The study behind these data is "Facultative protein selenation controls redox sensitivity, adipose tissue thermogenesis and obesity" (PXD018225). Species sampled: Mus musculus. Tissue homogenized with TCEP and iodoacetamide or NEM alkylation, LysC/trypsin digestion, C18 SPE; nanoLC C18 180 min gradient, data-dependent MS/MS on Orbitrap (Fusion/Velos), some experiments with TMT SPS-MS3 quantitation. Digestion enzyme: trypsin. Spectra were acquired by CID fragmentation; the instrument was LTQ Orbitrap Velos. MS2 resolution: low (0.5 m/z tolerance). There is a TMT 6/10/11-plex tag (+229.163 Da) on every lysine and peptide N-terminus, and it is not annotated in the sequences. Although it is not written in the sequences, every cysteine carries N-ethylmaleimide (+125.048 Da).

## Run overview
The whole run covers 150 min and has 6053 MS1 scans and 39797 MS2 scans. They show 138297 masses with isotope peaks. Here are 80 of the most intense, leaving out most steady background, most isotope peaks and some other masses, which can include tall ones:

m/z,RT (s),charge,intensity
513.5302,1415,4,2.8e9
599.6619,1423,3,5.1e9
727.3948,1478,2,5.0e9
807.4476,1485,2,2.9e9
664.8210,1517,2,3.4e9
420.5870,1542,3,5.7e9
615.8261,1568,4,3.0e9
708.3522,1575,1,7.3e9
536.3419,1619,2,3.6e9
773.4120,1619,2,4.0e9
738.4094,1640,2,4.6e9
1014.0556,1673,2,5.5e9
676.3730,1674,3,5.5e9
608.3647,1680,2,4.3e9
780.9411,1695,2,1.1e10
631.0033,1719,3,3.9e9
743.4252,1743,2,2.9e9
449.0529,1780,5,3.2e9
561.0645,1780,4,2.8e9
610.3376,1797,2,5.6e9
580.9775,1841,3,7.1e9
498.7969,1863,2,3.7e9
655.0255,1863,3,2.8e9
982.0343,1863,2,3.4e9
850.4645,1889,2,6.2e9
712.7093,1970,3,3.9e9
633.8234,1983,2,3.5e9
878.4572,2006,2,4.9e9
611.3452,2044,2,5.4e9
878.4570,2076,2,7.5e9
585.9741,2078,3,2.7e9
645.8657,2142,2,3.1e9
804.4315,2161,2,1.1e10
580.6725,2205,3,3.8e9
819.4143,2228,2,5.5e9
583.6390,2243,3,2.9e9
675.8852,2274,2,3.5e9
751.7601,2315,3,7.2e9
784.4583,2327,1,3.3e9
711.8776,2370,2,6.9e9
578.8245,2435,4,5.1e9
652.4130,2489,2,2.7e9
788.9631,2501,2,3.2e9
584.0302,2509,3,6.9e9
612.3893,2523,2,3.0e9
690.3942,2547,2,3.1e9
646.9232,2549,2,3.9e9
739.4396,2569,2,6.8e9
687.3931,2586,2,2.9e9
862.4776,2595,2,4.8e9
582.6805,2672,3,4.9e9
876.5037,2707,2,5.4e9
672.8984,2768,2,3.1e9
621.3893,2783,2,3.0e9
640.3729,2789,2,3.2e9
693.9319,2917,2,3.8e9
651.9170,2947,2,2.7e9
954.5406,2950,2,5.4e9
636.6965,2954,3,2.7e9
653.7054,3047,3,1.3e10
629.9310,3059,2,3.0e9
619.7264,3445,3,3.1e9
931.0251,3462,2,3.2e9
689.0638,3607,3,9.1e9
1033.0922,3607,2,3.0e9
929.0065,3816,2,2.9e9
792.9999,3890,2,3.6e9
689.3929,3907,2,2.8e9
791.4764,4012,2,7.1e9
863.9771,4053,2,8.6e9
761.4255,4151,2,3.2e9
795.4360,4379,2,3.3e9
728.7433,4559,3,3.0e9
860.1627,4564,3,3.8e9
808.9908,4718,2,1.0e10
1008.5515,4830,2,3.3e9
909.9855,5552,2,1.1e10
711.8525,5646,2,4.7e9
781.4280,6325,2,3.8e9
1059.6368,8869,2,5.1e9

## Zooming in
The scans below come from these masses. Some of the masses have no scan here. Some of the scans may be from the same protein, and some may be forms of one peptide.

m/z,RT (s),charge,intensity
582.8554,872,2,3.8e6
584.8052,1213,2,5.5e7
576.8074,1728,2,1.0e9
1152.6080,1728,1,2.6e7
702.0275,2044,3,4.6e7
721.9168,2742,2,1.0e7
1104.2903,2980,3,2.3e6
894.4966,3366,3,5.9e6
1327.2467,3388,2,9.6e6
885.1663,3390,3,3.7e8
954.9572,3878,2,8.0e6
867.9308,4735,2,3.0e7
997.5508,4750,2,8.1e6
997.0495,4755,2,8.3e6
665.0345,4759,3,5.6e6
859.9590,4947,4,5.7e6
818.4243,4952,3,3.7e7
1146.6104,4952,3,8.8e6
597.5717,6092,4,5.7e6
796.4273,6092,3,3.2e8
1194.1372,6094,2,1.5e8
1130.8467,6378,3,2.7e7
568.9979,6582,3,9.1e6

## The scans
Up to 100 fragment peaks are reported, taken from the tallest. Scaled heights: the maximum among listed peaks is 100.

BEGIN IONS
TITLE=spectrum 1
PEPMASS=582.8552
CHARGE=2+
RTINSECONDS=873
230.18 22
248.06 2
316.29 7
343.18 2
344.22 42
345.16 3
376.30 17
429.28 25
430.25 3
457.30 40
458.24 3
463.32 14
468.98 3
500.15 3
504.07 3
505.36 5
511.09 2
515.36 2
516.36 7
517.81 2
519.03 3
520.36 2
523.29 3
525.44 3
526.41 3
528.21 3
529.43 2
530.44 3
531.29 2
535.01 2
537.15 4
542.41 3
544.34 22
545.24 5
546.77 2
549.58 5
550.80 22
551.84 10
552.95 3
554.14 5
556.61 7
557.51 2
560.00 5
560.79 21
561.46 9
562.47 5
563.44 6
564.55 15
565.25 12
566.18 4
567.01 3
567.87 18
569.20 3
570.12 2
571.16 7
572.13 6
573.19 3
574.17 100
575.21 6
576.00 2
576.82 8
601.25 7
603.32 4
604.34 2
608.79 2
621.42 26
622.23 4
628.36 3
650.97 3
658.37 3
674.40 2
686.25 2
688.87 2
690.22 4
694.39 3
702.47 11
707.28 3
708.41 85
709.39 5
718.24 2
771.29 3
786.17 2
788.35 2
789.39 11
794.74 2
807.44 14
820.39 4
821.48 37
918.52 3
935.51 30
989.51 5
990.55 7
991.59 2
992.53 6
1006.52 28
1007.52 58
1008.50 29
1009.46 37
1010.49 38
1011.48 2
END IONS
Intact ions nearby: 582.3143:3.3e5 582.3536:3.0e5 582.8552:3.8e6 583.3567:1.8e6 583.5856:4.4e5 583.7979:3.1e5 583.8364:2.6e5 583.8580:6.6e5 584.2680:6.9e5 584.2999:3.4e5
Top candidate: NISGTSK (very strong)
Source protein: 5-aminolevulinate synthase, non-specific, mitochondrial (Alas1, Q8VC19) (or a close relative)
Ion assignments:
  316.29 a_1
  344.22 b_1
  376.30 y_1
  429.28 a_2
  457.30 b_2
  458.24 b_2 13C
  463.32 y_2
  516.36 a_3
  526.41 b_3-H2O
  544.34 b_3
  545.24 b_3 13C
  564.55 y_3
  574.17 precursor-H2O²⁺
  621.42 y_4
  622.23 y_4 13C
  702.47 b_5
  708.41 y_5
  709.39 y_5 13C
  789.39 b_6
  821.48 y_6

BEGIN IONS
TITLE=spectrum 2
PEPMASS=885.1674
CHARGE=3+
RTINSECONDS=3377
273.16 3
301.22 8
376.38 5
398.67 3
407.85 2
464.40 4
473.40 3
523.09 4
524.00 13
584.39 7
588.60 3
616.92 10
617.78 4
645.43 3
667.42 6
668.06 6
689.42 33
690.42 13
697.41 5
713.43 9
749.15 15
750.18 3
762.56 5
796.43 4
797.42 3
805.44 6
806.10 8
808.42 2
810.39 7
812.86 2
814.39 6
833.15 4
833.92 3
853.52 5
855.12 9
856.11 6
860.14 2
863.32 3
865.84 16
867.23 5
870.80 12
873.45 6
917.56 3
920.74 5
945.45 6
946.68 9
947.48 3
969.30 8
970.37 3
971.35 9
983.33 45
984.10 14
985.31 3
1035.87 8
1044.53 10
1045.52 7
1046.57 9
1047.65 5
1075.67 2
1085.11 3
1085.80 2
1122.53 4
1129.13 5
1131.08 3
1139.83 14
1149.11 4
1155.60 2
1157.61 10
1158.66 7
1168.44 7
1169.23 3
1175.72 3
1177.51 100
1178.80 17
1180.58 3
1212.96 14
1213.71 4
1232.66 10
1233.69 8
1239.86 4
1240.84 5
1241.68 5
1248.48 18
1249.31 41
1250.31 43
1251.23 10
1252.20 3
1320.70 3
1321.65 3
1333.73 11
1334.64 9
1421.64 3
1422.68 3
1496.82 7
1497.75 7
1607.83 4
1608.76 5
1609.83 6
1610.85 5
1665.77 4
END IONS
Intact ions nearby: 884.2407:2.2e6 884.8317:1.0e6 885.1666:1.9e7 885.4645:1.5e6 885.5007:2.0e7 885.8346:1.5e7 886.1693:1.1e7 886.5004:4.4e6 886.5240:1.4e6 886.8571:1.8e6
Top candidate: APSVETMVLYTGEKPSEK (very strong)
Source protein: Large ribosomal subunit protein bL32m (Mrpl32, Q9DCI9)
Ion assignments:
  273.16 a_1
  301.22 b_1
  376.38 y_1
  524.00 y_5²⁺
  584.39 b_4
  616.92 y_7²⁺
  689.42 y_4
  690.42 y_4 13C
  713.43 b_5
  749.15 y_9²⁺
  805.44 y_10²⁺
  814.39 b_6
  855.12 y_11²⁺
  945.45 b_7
  971.35 y_13²⁺
  983.33 b_14²⁺
  1035.87 y_14²⁺
  1044.53 b_8
  1045.52 b_8 13C
  1046.57 y_5
  1047.65 y_5 13C
  1085.11 y_15²⁺
  1139.83 b_17²⁺
  1157.61 b_9
  1175.72 y_6
  1177.51 y_17²⁺
  1232.66 y_7
  1233.69 y_7 13C
  1320.70 b_10
  1333.73 y_8
  1334.64 y_8 13C
  1421.64 b_11
  1422.68 b_11 13C
  1496.82 y_9
  1497.75 y_9 13C
  1607.83 b_13
  1608.76 b_13 13C
  1609.83 y_10
  1610.85 y_10 13C

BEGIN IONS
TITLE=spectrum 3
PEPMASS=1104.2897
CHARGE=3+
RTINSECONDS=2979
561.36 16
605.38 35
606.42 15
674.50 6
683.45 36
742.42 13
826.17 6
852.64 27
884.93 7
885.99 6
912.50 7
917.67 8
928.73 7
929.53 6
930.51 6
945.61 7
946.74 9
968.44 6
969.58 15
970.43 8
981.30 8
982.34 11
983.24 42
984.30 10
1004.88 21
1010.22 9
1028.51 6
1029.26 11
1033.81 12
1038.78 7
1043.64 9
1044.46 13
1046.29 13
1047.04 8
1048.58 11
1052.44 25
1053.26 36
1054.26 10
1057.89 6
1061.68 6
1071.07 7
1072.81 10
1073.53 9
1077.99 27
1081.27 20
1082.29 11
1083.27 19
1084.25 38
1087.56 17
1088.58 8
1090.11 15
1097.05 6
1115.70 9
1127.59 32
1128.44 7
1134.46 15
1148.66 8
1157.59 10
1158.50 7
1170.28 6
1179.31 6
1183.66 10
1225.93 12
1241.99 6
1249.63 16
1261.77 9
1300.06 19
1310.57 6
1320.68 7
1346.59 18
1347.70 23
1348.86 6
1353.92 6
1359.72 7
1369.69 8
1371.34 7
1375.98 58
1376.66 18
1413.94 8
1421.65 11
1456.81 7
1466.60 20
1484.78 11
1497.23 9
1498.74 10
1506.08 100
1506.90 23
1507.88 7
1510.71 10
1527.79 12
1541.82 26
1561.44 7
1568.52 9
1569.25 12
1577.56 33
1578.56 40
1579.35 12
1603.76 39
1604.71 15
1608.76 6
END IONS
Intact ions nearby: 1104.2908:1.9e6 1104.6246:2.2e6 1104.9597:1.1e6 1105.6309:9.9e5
Relative to scan 2, this peptide measures about 657.37 Da heavier. Recurring here: scan 2's b_8, b_9, b_10, b_11 and b_14²⁺. Moved by the same mass, divided by the ion's charge: scan 2's y_1 to 1033.81 (y_5 here), y_4 to 1346.59 (y_8 here), y_5²⁺ to 852.64 (y_9²⁺ here), y_9²⁺ to 1077.99 (y_13²⁺ here), y_10²⁺ to 1134.46 (y_14²⁺ here).
Top candidate: APSVETMVLYTGEKPSEKDQGK (very strong)
Source protein: Large ribosomal subunit protein bL32m (Mrpl32, Q9DCI9)
Ion assignments:
  561.36 y_3
  852.64 y_9²⁺
  983.24 b_14²⁺
  1033.81 y_5
  1044.46 b_8
  1077.99 y_13²⁺
  1134.46 y_14²⁺
  1157.59 b_9
  1158.50 b_9 13C
  1183.66 y_15²⁺
  1249.63 y_7
  1300.06 y_17²⁺
  1320.68 b_10
  1346.59 y_8
  1375.98 b_19²⁺
  1413.94 y_19²⁺
  1421.65 b_11
  1506.08 y_21²⁺

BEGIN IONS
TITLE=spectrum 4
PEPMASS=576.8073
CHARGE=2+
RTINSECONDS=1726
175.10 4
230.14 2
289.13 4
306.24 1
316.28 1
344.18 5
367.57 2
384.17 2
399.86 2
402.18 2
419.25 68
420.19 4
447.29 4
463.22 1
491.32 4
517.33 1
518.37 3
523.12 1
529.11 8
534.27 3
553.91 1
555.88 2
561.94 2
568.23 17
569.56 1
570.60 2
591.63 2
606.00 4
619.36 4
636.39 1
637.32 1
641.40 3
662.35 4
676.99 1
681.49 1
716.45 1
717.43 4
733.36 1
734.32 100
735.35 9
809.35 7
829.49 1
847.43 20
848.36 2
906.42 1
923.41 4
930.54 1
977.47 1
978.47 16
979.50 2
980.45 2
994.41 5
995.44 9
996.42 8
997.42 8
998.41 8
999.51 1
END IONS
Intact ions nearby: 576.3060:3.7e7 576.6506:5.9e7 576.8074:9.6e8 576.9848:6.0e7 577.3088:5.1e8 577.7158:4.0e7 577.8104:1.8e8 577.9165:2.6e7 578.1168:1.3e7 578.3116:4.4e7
Top candidate: NFQDIMR (very strong)
Source protein: 5-aminolevulinate synthase, non-specific, mitochondrial (Alas1, Q8VC19)
Ion assignments:
  175.10 y_1
  289.13 y_2-NH3
  344.18 b_1
  419.25 y_3
  420.19 y_3 13C
  491.32 b_2
  534.27 y_4
  619.36 b_3
  662.35 y_5
  717.43 b_4-NH3
  734.32 b_4
  735.35 b_4 13C
  809.35 y_6
  847.43 b_5
  848.36 b_5 13C
  978.47 b_6
  979.50 b_6 13C

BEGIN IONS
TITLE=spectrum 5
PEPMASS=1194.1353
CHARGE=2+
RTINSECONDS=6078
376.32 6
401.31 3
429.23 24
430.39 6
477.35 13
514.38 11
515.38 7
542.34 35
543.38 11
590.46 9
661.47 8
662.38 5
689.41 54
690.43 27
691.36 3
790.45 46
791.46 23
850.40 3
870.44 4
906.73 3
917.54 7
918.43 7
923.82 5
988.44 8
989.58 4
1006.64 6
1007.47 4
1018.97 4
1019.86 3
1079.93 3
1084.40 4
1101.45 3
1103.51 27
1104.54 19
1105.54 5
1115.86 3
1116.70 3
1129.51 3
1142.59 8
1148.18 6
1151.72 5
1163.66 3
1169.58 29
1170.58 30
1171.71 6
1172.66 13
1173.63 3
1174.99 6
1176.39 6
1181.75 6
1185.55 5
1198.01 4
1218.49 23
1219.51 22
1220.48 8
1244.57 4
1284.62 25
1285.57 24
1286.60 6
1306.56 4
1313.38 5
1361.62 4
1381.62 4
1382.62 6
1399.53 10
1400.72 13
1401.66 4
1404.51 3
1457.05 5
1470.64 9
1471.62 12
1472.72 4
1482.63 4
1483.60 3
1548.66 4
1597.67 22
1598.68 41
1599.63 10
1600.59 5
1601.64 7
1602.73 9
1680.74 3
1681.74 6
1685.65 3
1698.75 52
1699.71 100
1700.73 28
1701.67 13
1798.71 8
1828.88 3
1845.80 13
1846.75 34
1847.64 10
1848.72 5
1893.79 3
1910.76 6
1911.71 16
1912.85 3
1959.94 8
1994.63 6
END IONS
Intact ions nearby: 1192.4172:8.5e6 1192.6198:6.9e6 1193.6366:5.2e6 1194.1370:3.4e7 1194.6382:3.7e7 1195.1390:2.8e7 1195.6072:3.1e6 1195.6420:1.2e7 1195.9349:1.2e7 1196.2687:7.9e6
Top candidate: AQIFPMADDYTDSLITK (very strong)
Source protein: 5-aminolevulinate synthase, non-specific, mitochondrial (Alas1, Q8VC19)
Ion assignments:
  376.32 y_1
  401.31 a_2
  429.23 b_2
  430.39 b_2 13C
  477.35 y_2
  514.38 a_3
  542.34 b_3
  543.38 b_3 13C
  590.46 y_3
  661.47 a_4
  689.41 b_4
  690.43 b_4 13C
  790.45 y_5
  791.46 y_5 13C
  917.54 b_6
  988.44 b_7
  1006.64 y_7
  1007.47 y_7 13C
  1103.51 b_8
  1104.54 b_8 13C
  1169.58 y_8
  1218.49 b_9
  1284.62 y_9
  1285.57 y_9 13C
  1382.62 y_10-NH3
  1399.53 y_10
  1470.64 y_11
  1482.63 b_11
  1483.60 b_11 13C
  1597.67 b_12
  1601.64 y_12
  1680.74 y_13-H2O
  1681.74 y_13-NH3
  1698.75 y_13
  1828.88 y_14-NH3
  1845.80 y_14
  1893.79 b_15-NH3
  1910.76 b_15

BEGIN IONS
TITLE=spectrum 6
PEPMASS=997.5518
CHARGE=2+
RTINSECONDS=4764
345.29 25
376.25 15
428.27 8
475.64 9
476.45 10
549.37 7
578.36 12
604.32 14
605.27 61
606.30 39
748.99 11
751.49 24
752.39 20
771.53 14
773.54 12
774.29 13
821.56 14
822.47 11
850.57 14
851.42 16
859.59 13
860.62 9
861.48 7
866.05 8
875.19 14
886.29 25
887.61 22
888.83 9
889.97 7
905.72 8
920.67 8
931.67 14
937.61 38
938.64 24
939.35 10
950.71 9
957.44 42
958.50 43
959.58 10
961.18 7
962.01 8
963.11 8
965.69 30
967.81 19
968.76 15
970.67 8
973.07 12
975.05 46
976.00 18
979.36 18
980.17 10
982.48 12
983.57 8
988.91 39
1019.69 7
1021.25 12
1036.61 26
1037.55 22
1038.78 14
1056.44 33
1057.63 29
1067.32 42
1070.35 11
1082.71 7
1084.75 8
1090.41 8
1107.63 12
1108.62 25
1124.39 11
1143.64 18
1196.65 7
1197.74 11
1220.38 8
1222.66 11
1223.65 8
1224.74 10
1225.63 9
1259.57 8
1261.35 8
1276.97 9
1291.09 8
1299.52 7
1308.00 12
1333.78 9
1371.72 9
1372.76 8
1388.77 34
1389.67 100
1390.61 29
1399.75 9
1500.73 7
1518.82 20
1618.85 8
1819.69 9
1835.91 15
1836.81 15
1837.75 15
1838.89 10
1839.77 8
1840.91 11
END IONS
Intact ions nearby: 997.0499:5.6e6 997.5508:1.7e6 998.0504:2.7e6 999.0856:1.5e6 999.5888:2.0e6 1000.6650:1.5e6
Top candidate: DMEPALAVSVFNNK as its M+1 isotope (very strong)
Source protein: Torsin-1A (Tor1a, Q9ER39)
Ion assignments:
  345.29 b_1
  376.25 y_1
  476.45 b_2
  604.32 y_3
  605.27 b_3
  751.49 y_4
  773.54 b_5
  850.57 y_5
  886.29 b_6
  937.61 y_6
  938.64 y_6 13C
  939.35 b_7-H2O
  957.44 b_7
  988.91 precursor-NH3²⁺
  1019.69 y_7-NH3
  1036.61 y_7
  1056.44 b_8
  1090.41 y_8-NH3
  1107.63 y_8
  1143.64 b_9
  1224.74 b_10-H2O
  1225.63 b_10-H2O 13C
  1371.72 b_11-H2O or y_11-NH3
  1388.77 y_11
  1389.67 b_11
  1390.61 b_11 13C
  1500.73 y_12-NH3

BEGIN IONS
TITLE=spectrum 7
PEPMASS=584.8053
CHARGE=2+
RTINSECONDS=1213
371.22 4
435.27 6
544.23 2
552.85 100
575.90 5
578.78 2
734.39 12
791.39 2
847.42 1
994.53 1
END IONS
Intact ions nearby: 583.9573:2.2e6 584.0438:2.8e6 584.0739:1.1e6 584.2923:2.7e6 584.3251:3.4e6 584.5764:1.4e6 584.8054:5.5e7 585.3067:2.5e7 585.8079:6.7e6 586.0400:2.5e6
Relative to scan 4, this peptide measures about 16.00 Da heavier. The peaks in common include scan 4's b_4 and b_5. Moved by the same mass: scan 4's b_6 to 994.53, y_3 to 435.27.
Top candidate: NFQDIM[Oxidation]R (strong)
Source protein: 5-aminolevulinate synthase, non-specific, mitochondrial (Alas1, Q8VC19)
Ion assignments:
  435.27 y_3
  575.90 precursor-H2O²⁺
  734.39 b_4
  847.42 b_5
  994.53 b_6

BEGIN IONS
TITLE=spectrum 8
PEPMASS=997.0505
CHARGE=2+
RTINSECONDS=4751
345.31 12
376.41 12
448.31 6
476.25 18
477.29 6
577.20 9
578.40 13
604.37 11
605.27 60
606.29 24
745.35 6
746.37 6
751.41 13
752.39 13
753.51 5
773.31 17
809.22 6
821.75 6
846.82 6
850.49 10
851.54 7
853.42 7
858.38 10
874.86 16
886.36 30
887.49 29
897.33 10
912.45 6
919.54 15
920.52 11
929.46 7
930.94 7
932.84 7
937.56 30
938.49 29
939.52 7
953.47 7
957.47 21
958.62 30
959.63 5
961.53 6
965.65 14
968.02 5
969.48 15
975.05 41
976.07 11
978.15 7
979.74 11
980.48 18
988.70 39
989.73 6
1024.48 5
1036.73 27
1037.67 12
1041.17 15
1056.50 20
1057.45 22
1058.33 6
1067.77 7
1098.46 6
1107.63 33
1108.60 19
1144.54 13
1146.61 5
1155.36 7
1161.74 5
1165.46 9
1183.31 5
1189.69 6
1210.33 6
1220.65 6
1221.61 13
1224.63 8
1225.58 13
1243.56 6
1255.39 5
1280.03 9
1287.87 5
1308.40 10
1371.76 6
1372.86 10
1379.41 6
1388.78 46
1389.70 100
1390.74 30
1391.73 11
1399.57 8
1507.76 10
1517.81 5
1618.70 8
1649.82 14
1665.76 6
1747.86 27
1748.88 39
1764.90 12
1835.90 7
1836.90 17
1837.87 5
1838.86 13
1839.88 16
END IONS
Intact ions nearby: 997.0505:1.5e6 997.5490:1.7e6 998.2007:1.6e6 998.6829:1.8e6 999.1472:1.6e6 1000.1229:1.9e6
Top candidate: DMEPALAVSVFNNK (very strong)
Source protein: Torsin-1A (Tor1a, Q9ER39)
Ion assignments:
  345.31 b_1
  376.41 y_1
  448.31 a_2
  476.25 b_2
  477.29 b_2 13C
  577.20 a_3
  604.37 y_3
  605.27 b_3
  606.29 b_3 13C
  745.35 a_5
  751.41 y_4
  773.31 b_5
  850.49 y_5
  851.54 y_5 13C
  858.38 a_6
  886.36 b_6
  919.54 y_6-H2O
  929.46 a_7
  937.56 y_6
  957.47 b_7
  1036.73 y_7
  1037.67 y_7 13C
  1056.50 b_8
  1107.63 y_8
  1108.60 y_8 13C
  1220.65 y_9
  1224.63 b_10-H2O
  1388.78 y_11
  1389.70 b_11
  1390.74 b_11 13C
  1517.81 y_12

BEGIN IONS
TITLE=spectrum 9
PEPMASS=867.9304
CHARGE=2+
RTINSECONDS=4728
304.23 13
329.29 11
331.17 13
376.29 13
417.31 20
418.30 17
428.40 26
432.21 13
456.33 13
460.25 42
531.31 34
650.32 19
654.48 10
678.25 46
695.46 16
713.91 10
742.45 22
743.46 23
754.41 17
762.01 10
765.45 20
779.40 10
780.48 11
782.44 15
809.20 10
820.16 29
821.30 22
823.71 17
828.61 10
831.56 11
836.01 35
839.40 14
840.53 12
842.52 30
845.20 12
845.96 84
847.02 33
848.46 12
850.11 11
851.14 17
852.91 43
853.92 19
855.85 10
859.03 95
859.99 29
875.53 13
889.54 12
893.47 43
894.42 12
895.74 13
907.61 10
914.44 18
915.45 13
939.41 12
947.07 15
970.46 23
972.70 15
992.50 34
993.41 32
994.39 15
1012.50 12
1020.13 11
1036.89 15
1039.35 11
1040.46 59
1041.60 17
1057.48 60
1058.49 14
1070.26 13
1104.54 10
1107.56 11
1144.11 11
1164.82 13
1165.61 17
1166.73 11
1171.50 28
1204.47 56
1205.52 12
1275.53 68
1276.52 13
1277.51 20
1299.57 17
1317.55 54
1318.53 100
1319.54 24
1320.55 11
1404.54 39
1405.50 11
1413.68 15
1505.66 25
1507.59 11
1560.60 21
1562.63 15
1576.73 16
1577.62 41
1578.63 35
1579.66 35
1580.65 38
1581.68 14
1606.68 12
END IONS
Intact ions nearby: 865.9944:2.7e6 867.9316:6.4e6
Top candidate: TEAFSQFMQNFR (very strong)
Source protein: Chondroitin sulfate N-acetylgalactosaminyltransferase 2 (Csgalnact2, Q8C1F4)
Ion assignments:
  304.23 y_2-H2O
  331.17 b_1
  432.21 a_2
  460.25 b_2
  531.31 b_3
  650.32 a_4
  678.25 b_4
  765.45 b_5
  842.52 y_6
  859.03 precursor-H2O²⁺
  893.47 b_6
  894.42 b_6 13C
  970.46 y_7
  1012.50 a_7
  1040.46 b_7
  1041.60 b_7 13C
  1057.48 y_8
  1058.49 y_8 13C
  1171.50 b_8
  1204.47 y_9
  1205.52 y_9 13C
  1275.53 y_10
  1276.52 y_10 13C
  1299.57 b_9
  1404.54 y_11
  1405.50 y_11 13C
  1413.68 b_10

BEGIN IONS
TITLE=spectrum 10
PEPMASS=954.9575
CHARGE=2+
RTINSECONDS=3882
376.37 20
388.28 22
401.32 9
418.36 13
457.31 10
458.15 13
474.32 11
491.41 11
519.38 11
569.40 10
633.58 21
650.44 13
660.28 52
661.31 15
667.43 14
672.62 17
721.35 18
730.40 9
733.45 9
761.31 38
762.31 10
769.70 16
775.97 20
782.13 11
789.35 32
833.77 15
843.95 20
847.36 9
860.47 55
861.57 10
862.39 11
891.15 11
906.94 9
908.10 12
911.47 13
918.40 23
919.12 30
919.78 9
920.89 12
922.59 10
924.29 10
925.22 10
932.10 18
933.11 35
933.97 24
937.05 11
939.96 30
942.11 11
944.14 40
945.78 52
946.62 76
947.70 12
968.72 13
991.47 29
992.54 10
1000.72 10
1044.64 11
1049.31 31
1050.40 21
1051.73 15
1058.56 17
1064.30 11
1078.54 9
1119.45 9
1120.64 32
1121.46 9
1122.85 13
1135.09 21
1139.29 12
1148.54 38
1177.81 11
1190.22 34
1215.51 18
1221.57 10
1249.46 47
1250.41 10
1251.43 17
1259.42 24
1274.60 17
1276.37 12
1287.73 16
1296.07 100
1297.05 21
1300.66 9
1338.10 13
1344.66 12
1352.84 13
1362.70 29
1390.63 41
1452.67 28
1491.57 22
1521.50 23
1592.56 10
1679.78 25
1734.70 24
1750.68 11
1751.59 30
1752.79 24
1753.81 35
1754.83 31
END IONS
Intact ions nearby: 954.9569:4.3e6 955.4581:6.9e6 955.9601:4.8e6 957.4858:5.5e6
Top candidate: SAMNQVMEELENER (very strong)
Source protein: F-BAR and double SH3 domains protein 2 (Fchsd2, Q3USJ8)
Ion assignments:
  388.28 b_2
  519.38 b_3
  660.28 y_5
  661.31 y_5 13C
  733.45 a_5
  761.31 b_5 or y_12²⁺
  789.35 y_6
  860.47 b_6
  861.57 b_6 13C
  918.40 y_7
  945.78 precursor-H2O²⁺
  991.47 b_7
  992.54 b_7 13C
  1049.31 y_8
  1050.40 y_8 13C
  1120.64 b_8
  1121.46 b_8 13C
  1148.54 y_9
  1221.57 a_9
  1249.46 b_9
  1250.41 b_9 13C
  1344.66 b_10-H2O
  1362.70 b_10
  1390.63 y_11
  1521.50 y_12
  1592.56 y_13
  1734.70 b_13

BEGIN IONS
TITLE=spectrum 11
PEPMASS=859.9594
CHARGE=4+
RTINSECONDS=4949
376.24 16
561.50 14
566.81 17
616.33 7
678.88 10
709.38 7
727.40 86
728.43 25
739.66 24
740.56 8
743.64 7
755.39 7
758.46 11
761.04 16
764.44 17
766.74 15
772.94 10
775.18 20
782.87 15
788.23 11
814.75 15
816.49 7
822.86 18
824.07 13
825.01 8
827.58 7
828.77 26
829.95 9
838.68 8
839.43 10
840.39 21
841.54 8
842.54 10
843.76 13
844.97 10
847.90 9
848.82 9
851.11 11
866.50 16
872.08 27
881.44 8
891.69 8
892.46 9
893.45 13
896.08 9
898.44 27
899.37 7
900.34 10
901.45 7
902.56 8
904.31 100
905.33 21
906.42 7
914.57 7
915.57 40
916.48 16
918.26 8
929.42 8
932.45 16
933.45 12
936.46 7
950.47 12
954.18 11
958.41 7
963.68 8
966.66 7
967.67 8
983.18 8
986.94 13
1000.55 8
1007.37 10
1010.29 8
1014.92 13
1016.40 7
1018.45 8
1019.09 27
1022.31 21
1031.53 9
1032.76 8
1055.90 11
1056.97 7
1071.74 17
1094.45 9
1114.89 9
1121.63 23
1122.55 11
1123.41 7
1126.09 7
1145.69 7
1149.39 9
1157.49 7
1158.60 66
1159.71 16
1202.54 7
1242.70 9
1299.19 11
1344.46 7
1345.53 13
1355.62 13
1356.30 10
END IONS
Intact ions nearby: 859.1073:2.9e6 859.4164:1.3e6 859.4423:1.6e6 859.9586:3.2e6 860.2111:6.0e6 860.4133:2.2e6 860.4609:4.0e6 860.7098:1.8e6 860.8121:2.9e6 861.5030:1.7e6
Top candidate: DSFTFSDEKLNSPTNSSPALLPSAVTPR (very strong)
Source protein: Regulator of cell cycle RGCC (Rgcc, Q9DBX1)
Ion assignments:
  709.38 y_7-H2O
  727.40 y_7
  728.43 y_7 13C
  758.46 b_9²⁺
  827.58 b_5
  840.39 y_8
  841.54 y_8 13C
  847.90 y_17²⁺
  872.08 b_11²⁺
  914.57 b_6
  915.57 b_12²⁺
  936.46 y_9-NH3
  1071.74 b_15²⁺
  1121.63 y_11
  1122.55 y_11 13C
  1158.60 b_8 or b_17²⁺
  1242.70 b_19²⁺
  1299.19 b_20²⁺
  1355.62 b_21²⁺

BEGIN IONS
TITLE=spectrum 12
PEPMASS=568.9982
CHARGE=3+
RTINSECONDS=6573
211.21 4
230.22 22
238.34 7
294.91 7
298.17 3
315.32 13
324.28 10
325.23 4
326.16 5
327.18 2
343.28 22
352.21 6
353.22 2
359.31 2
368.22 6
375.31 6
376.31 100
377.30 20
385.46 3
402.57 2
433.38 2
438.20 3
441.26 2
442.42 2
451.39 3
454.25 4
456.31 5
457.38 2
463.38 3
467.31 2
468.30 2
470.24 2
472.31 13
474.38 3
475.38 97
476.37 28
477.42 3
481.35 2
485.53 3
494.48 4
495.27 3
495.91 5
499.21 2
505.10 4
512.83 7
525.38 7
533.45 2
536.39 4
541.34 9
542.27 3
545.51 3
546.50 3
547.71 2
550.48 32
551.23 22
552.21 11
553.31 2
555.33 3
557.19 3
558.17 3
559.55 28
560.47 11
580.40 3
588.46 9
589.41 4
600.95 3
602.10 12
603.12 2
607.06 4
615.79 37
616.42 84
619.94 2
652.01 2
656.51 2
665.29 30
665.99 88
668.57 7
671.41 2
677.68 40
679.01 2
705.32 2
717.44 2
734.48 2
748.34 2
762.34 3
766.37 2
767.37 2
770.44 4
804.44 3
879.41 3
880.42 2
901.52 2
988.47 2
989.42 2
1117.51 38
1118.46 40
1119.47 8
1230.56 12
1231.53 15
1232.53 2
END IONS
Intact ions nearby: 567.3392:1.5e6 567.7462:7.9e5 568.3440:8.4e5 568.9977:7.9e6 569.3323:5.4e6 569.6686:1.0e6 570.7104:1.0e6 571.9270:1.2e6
Top candidate: MDLRDQELVK (strong)
Source protein: Bromodomain and WD repeat-containing protein 1 (Brwd1, Q921C3)
Ion assignments:
  376.31 y_1
  377.30 y_1 13C
  475.38 y_2
  559.55 b_7²⁺
  588.46 y_3
  615.79 b_8²⁺ or y_8²⁺
  665.29 b_9²⁺
  988.47 b_6
  1117.51 b_7
  1230.56 b_8

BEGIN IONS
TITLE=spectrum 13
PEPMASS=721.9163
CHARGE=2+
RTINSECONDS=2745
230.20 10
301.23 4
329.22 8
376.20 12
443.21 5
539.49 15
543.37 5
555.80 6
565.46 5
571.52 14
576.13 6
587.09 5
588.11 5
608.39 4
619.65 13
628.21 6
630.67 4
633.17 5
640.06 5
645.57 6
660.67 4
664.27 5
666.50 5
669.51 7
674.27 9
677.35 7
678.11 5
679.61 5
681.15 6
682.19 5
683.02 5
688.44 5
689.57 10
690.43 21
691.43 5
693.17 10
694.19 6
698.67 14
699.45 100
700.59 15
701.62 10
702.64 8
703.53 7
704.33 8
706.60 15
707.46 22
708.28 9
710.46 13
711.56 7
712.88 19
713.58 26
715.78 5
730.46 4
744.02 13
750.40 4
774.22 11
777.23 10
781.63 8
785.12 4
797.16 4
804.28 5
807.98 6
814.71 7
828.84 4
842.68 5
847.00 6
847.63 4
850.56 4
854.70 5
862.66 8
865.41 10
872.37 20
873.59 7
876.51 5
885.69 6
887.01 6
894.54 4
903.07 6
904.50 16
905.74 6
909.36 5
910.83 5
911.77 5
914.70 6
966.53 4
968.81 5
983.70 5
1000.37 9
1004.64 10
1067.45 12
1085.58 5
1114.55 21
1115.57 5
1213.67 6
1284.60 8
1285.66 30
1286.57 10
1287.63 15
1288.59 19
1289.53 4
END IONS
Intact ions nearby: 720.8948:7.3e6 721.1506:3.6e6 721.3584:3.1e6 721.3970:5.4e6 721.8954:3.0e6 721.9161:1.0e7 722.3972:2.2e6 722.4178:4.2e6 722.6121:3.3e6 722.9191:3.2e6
Top candidate: VNQFWYK (very weak)
Source protein: Crooked neck-like protein 1 (Crnkl1, P63154), if the peptide is right
Ion assignments:
  301.23 a_1
  329.22 b_1
  376.20 y_1
  443.21 b_2
  539.49 y_2
  543.37 a_3
  571.52 b_3
  690.43 a_4
  707.46 y_3-H2O
  708.28 y_3-H2O 13C
  712.88 precursor-H2O²⁺
  872.37 y_4
  904.50 b_5
  1000.37 y_5
  1067.45 b_6
  1114.55 y_6
  1115.57 y_6 13C

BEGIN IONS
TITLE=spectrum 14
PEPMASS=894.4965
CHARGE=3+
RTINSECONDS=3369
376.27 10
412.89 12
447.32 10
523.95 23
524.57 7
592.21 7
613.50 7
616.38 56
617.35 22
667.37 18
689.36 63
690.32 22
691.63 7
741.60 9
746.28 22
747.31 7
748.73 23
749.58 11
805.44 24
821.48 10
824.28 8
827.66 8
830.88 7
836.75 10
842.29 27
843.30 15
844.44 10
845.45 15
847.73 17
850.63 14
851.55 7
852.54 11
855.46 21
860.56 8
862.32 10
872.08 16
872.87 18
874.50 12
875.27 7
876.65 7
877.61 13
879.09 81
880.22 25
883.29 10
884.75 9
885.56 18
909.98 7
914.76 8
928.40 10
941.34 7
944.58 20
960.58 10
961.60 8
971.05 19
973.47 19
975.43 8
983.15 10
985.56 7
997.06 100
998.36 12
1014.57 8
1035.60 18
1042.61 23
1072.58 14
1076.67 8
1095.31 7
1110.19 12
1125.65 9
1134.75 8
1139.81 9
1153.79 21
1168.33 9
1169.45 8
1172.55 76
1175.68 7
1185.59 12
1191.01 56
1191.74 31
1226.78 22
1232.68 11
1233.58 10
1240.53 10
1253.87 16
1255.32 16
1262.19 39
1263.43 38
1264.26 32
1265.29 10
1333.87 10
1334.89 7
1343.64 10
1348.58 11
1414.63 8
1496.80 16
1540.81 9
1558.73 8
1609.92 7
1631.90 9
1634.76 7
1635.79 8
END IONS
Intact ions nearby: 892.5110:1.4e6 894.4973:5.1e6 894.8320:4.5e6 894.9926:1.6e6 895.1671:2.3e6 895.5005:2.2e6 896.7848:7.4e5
Relative to scan 2, this peptide measures about 27.99 Da heavier. Recurring here: scan 2's y_7, y_8, y_9, y_10, y_10²⁺, y_11²⁺, y_13²⁺ and y_14²⁺. Moved by the same mass: scan 2's b_6 to 842.29, b_7 to 973.47, b_8 to 1072.58, b_9 to 1185.59, b_10 to 1348.58.
Top candidate: APS[Formyl]VETMVLYTGEKPSEK (strong)
Source protein: Large ribosomal subunit protein bL32m (Mrpl32, Q9DCI9)
Ion assignments:
  376.27 y_1
  523.95 y_5²⁺
  592.21 y_3
  667.37 y_8²⁺
  689.36 y_4
  690.32 y_4 13C
  805.44 y_10²⁺
  824.28 b_6-H2O
  842.29 b_6
  843.30 b_6 13C
  855.46 y_11²⁺
  971.05 y_13²⁺
  973.47 b_7
  997.06 b_14²⁺
  1035.60 y_14²⁺
  1072.58 b_8
  1153.79 b_17²⁺
  1175.68 y_6
  1185.59 b_9
  1191.01 y_17²⁺
  1232.68 y_7
  1233.58 y_7 13C
  1333.87 y_8
  1334.89 y_8 13C
  1348.58 b_10
  1496.80 y_9
  1609.92 y_10
  1635.79 b_13

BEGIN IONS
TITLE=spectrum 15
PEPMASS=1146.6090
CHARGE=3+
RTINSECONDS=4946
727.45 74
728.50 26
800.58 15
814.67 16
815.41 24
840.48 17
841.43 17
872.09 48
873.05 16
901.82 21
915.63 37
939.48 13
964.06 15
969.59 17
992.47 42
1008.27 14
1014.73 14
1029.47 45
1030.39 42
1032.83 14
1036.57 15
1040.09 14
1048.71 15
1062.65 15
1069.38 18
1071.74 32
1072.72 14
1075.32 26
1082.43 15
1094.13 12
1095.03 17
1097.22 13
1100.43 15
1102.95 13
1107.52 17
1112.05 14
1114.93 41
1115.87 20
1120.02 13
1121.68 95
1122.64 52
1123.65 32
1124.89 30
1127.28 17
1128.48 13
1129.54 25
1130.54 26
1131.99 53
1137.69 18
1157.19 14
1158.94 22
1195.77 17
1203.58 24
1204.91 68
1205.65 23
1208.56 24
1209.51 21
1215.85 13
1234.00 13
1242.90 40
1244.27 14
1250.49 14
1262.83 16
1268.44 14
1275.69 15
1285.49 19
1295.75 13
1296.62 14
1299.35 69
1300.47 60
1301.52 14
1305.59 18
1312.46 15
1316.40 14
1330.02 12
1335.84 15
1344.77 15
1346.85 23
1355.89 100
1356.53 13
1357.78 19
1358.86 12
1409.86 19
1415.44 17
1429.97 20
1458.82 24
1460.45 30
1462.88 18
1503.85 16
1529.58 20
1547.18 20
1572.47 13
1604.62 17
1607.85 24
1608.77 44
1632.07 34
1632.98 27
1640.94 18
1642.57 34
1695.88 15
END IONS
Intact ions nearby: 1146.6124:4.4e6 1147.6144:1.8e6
Top candidate: DSFTFSDEKLNSPTNSSPALLPSAVTPR as its M+1 isotope (very strong)
Source protein: Regulator of cell cycle RGCC (Rgcc, Q9DBX1)
Ion assignments:
  727.45 y_7
  728.50 y_7 13C
  840.48 y_8
  872.09 b_11²⁺
  915.63 b_12²⁺
  964.06 b_13²⁺
  1014.73 b_14²⁺
  1029.47 b_7
  1071.74 b_15²⁺
  1114.93 b_16²⁺
  1121.68 y_11
  1122.64 y_11 13C
  1204.91 y_21²⁺
  1208.56 y_12
  1209.51 y_12 13C
  1242.90 b_19²⁺
  1295.75 y_13
  1299.35 b_20²⁺
  1355.89 b_21²⁺
  1409.86 y_14
  1429.97 y_25²⁺
  1607.85 y_16
  1632.07 b_27²⁺

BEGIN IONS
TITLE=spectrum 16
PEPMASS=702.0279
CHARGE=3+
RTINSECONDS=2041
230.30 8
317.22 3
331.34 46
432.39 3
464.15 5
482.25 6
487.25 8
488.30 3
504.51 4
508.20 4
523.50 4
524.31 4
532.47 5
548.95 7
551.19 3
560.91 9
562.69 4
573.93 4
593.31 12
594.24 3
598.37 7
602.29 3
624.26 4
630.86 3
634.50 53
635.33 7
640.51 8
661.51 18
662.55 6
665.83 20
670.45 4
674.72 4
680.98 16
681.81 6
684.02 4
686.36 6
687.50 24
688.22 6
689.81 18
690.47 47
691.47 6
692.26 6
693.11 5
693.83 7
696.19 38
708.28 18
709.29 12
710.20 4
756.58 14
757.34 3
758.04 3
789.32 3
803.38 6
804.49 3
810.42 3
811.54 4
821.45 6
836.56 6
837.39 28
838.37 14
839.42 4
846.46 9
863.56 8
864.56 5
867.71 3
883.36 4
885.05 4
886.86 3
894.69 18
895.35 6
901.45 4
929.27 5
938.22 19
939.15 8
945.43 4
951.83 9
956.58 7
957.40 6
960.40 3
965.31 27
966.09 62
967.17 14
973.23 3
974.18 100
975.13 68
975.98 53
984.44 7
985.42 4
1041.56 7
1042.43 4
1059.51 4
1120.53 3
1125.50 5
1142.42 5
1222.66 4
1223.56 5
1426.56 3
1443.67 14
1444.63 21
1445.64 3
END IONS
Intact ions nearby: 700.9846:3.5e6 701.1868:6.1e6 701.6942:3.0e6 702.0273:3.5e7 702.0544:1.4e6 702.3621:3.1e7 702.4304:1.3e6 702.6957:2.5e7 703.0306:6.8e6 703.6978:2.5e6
Top candidate: SFEDEFGTVSDKER (very strong)
Source protein: Crooked neck-like protein 1 (Crnkl1, P63154)
Ion assignments:
  317.22 b_1
  331.34 y_3²⁺
  532.47 y_7²⁺
  560.91 y_8²⁺
  593.31 b_3
  594.24 b_3 13C
  634.50 y_9²⁺
  661.51 y_3
  662.55 y_3 13C
  689.81 y_10-H2O²⁺
  696.19 precursor-H2O³⁺
  708.28 b_4
  756.58 y_11²⁺
  837.39 b_5
  838.37 b_5 13C
  846.46 y_5-NH3
  863.56 y_5
  864.56 y_5 13C
  894.69 y_13²⁺
  965.31 b_13²⁺
  984.44 b_6
  985.42 b_6 13C
  1041.56 b_7
  1042.43 b_7 13C
  1120.53 y_8
  1223.56 b_9-H2O
  1443.67 b_11

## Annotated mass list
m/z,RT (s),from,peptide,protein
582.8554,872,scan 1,NISGTSK,Alas1 (or a close relative)
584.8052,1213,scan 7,NFQDIM[Oxidation]R,Alas1
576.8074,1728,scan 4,NFQDIMR,Alas1
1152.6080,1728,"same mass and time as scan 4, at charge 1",NFQDIMR,Alas1
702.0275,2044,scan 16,SFEDEFGTVSDKER,Crnkl1
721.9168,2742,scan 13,VNQFWYK (only a guess),"Crnkl1, if the peptide is right"
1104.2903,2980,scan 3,APSVETMVLYTGEKPSEKDQGK,Mrpl32
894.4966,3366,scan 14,APS[Formyl]VETMVLYTGEKPSEK,Mrpl32
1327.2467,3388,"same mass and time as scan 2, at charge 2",APSVETMVLYTGEKPSEK,Mrpl32
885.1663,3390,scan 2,APSVETMVLYTGEKPSEK,Mrpl32
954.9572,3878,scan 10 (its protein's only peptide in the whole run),SAMNQVMEELENER,Fchsd2 (rests on one peptide)
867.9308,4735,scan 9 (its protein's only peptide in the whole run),TEAFSQFMQNFR,Csgalnact2 (rests on one peptide)
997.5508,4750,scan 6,DMEPALAVSVFNNK as its M+1 isotope,Tor1a
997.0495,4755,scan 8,DMEPALAVSVFNNK,Tor1a
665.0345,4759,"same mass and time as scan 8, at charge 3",DMEPALAVSVFNNK,Tor1a
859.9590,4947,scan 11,DSFTFSDEKLNSPTNSSPALLPSAVTPR,Rgcc
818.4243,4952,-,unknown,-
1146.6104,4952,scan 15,DSFTFSDEKLNSPTNSSPALLPSAVTPR as its M+1 isotope,Rgcc
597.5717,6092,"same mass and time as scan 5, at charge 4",AQIFPMADDYTDSLITK,Alas1
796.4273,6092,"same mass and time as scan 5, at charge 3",AQIFPMADDYTDSLITK,Alas1
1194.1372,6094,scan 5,AQIFPMADDYTDSLITK,Alas1
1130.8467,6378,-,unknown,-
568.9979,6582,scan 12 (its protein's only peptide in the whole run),MDLRDQELVK,Brwd1 (rests on one peptide)

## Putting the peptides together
- Scans 1, 4, 5 and 7: 3 peptides of 5-aminolevulinate synthase, non-specific, mitochondrial (Alas1, Q8VC19). These scans cover residues 171-177, 228-244 and 284-290 of its 642 residues. 1 of the peptides could also come from a close relative.
- Scans 2, 3 and 14: 2 peptides of Large ribosomal subunit protein bL32m (Mrpl32, Q9DCI9). These scans cover residues 150-171 of its 187 residues.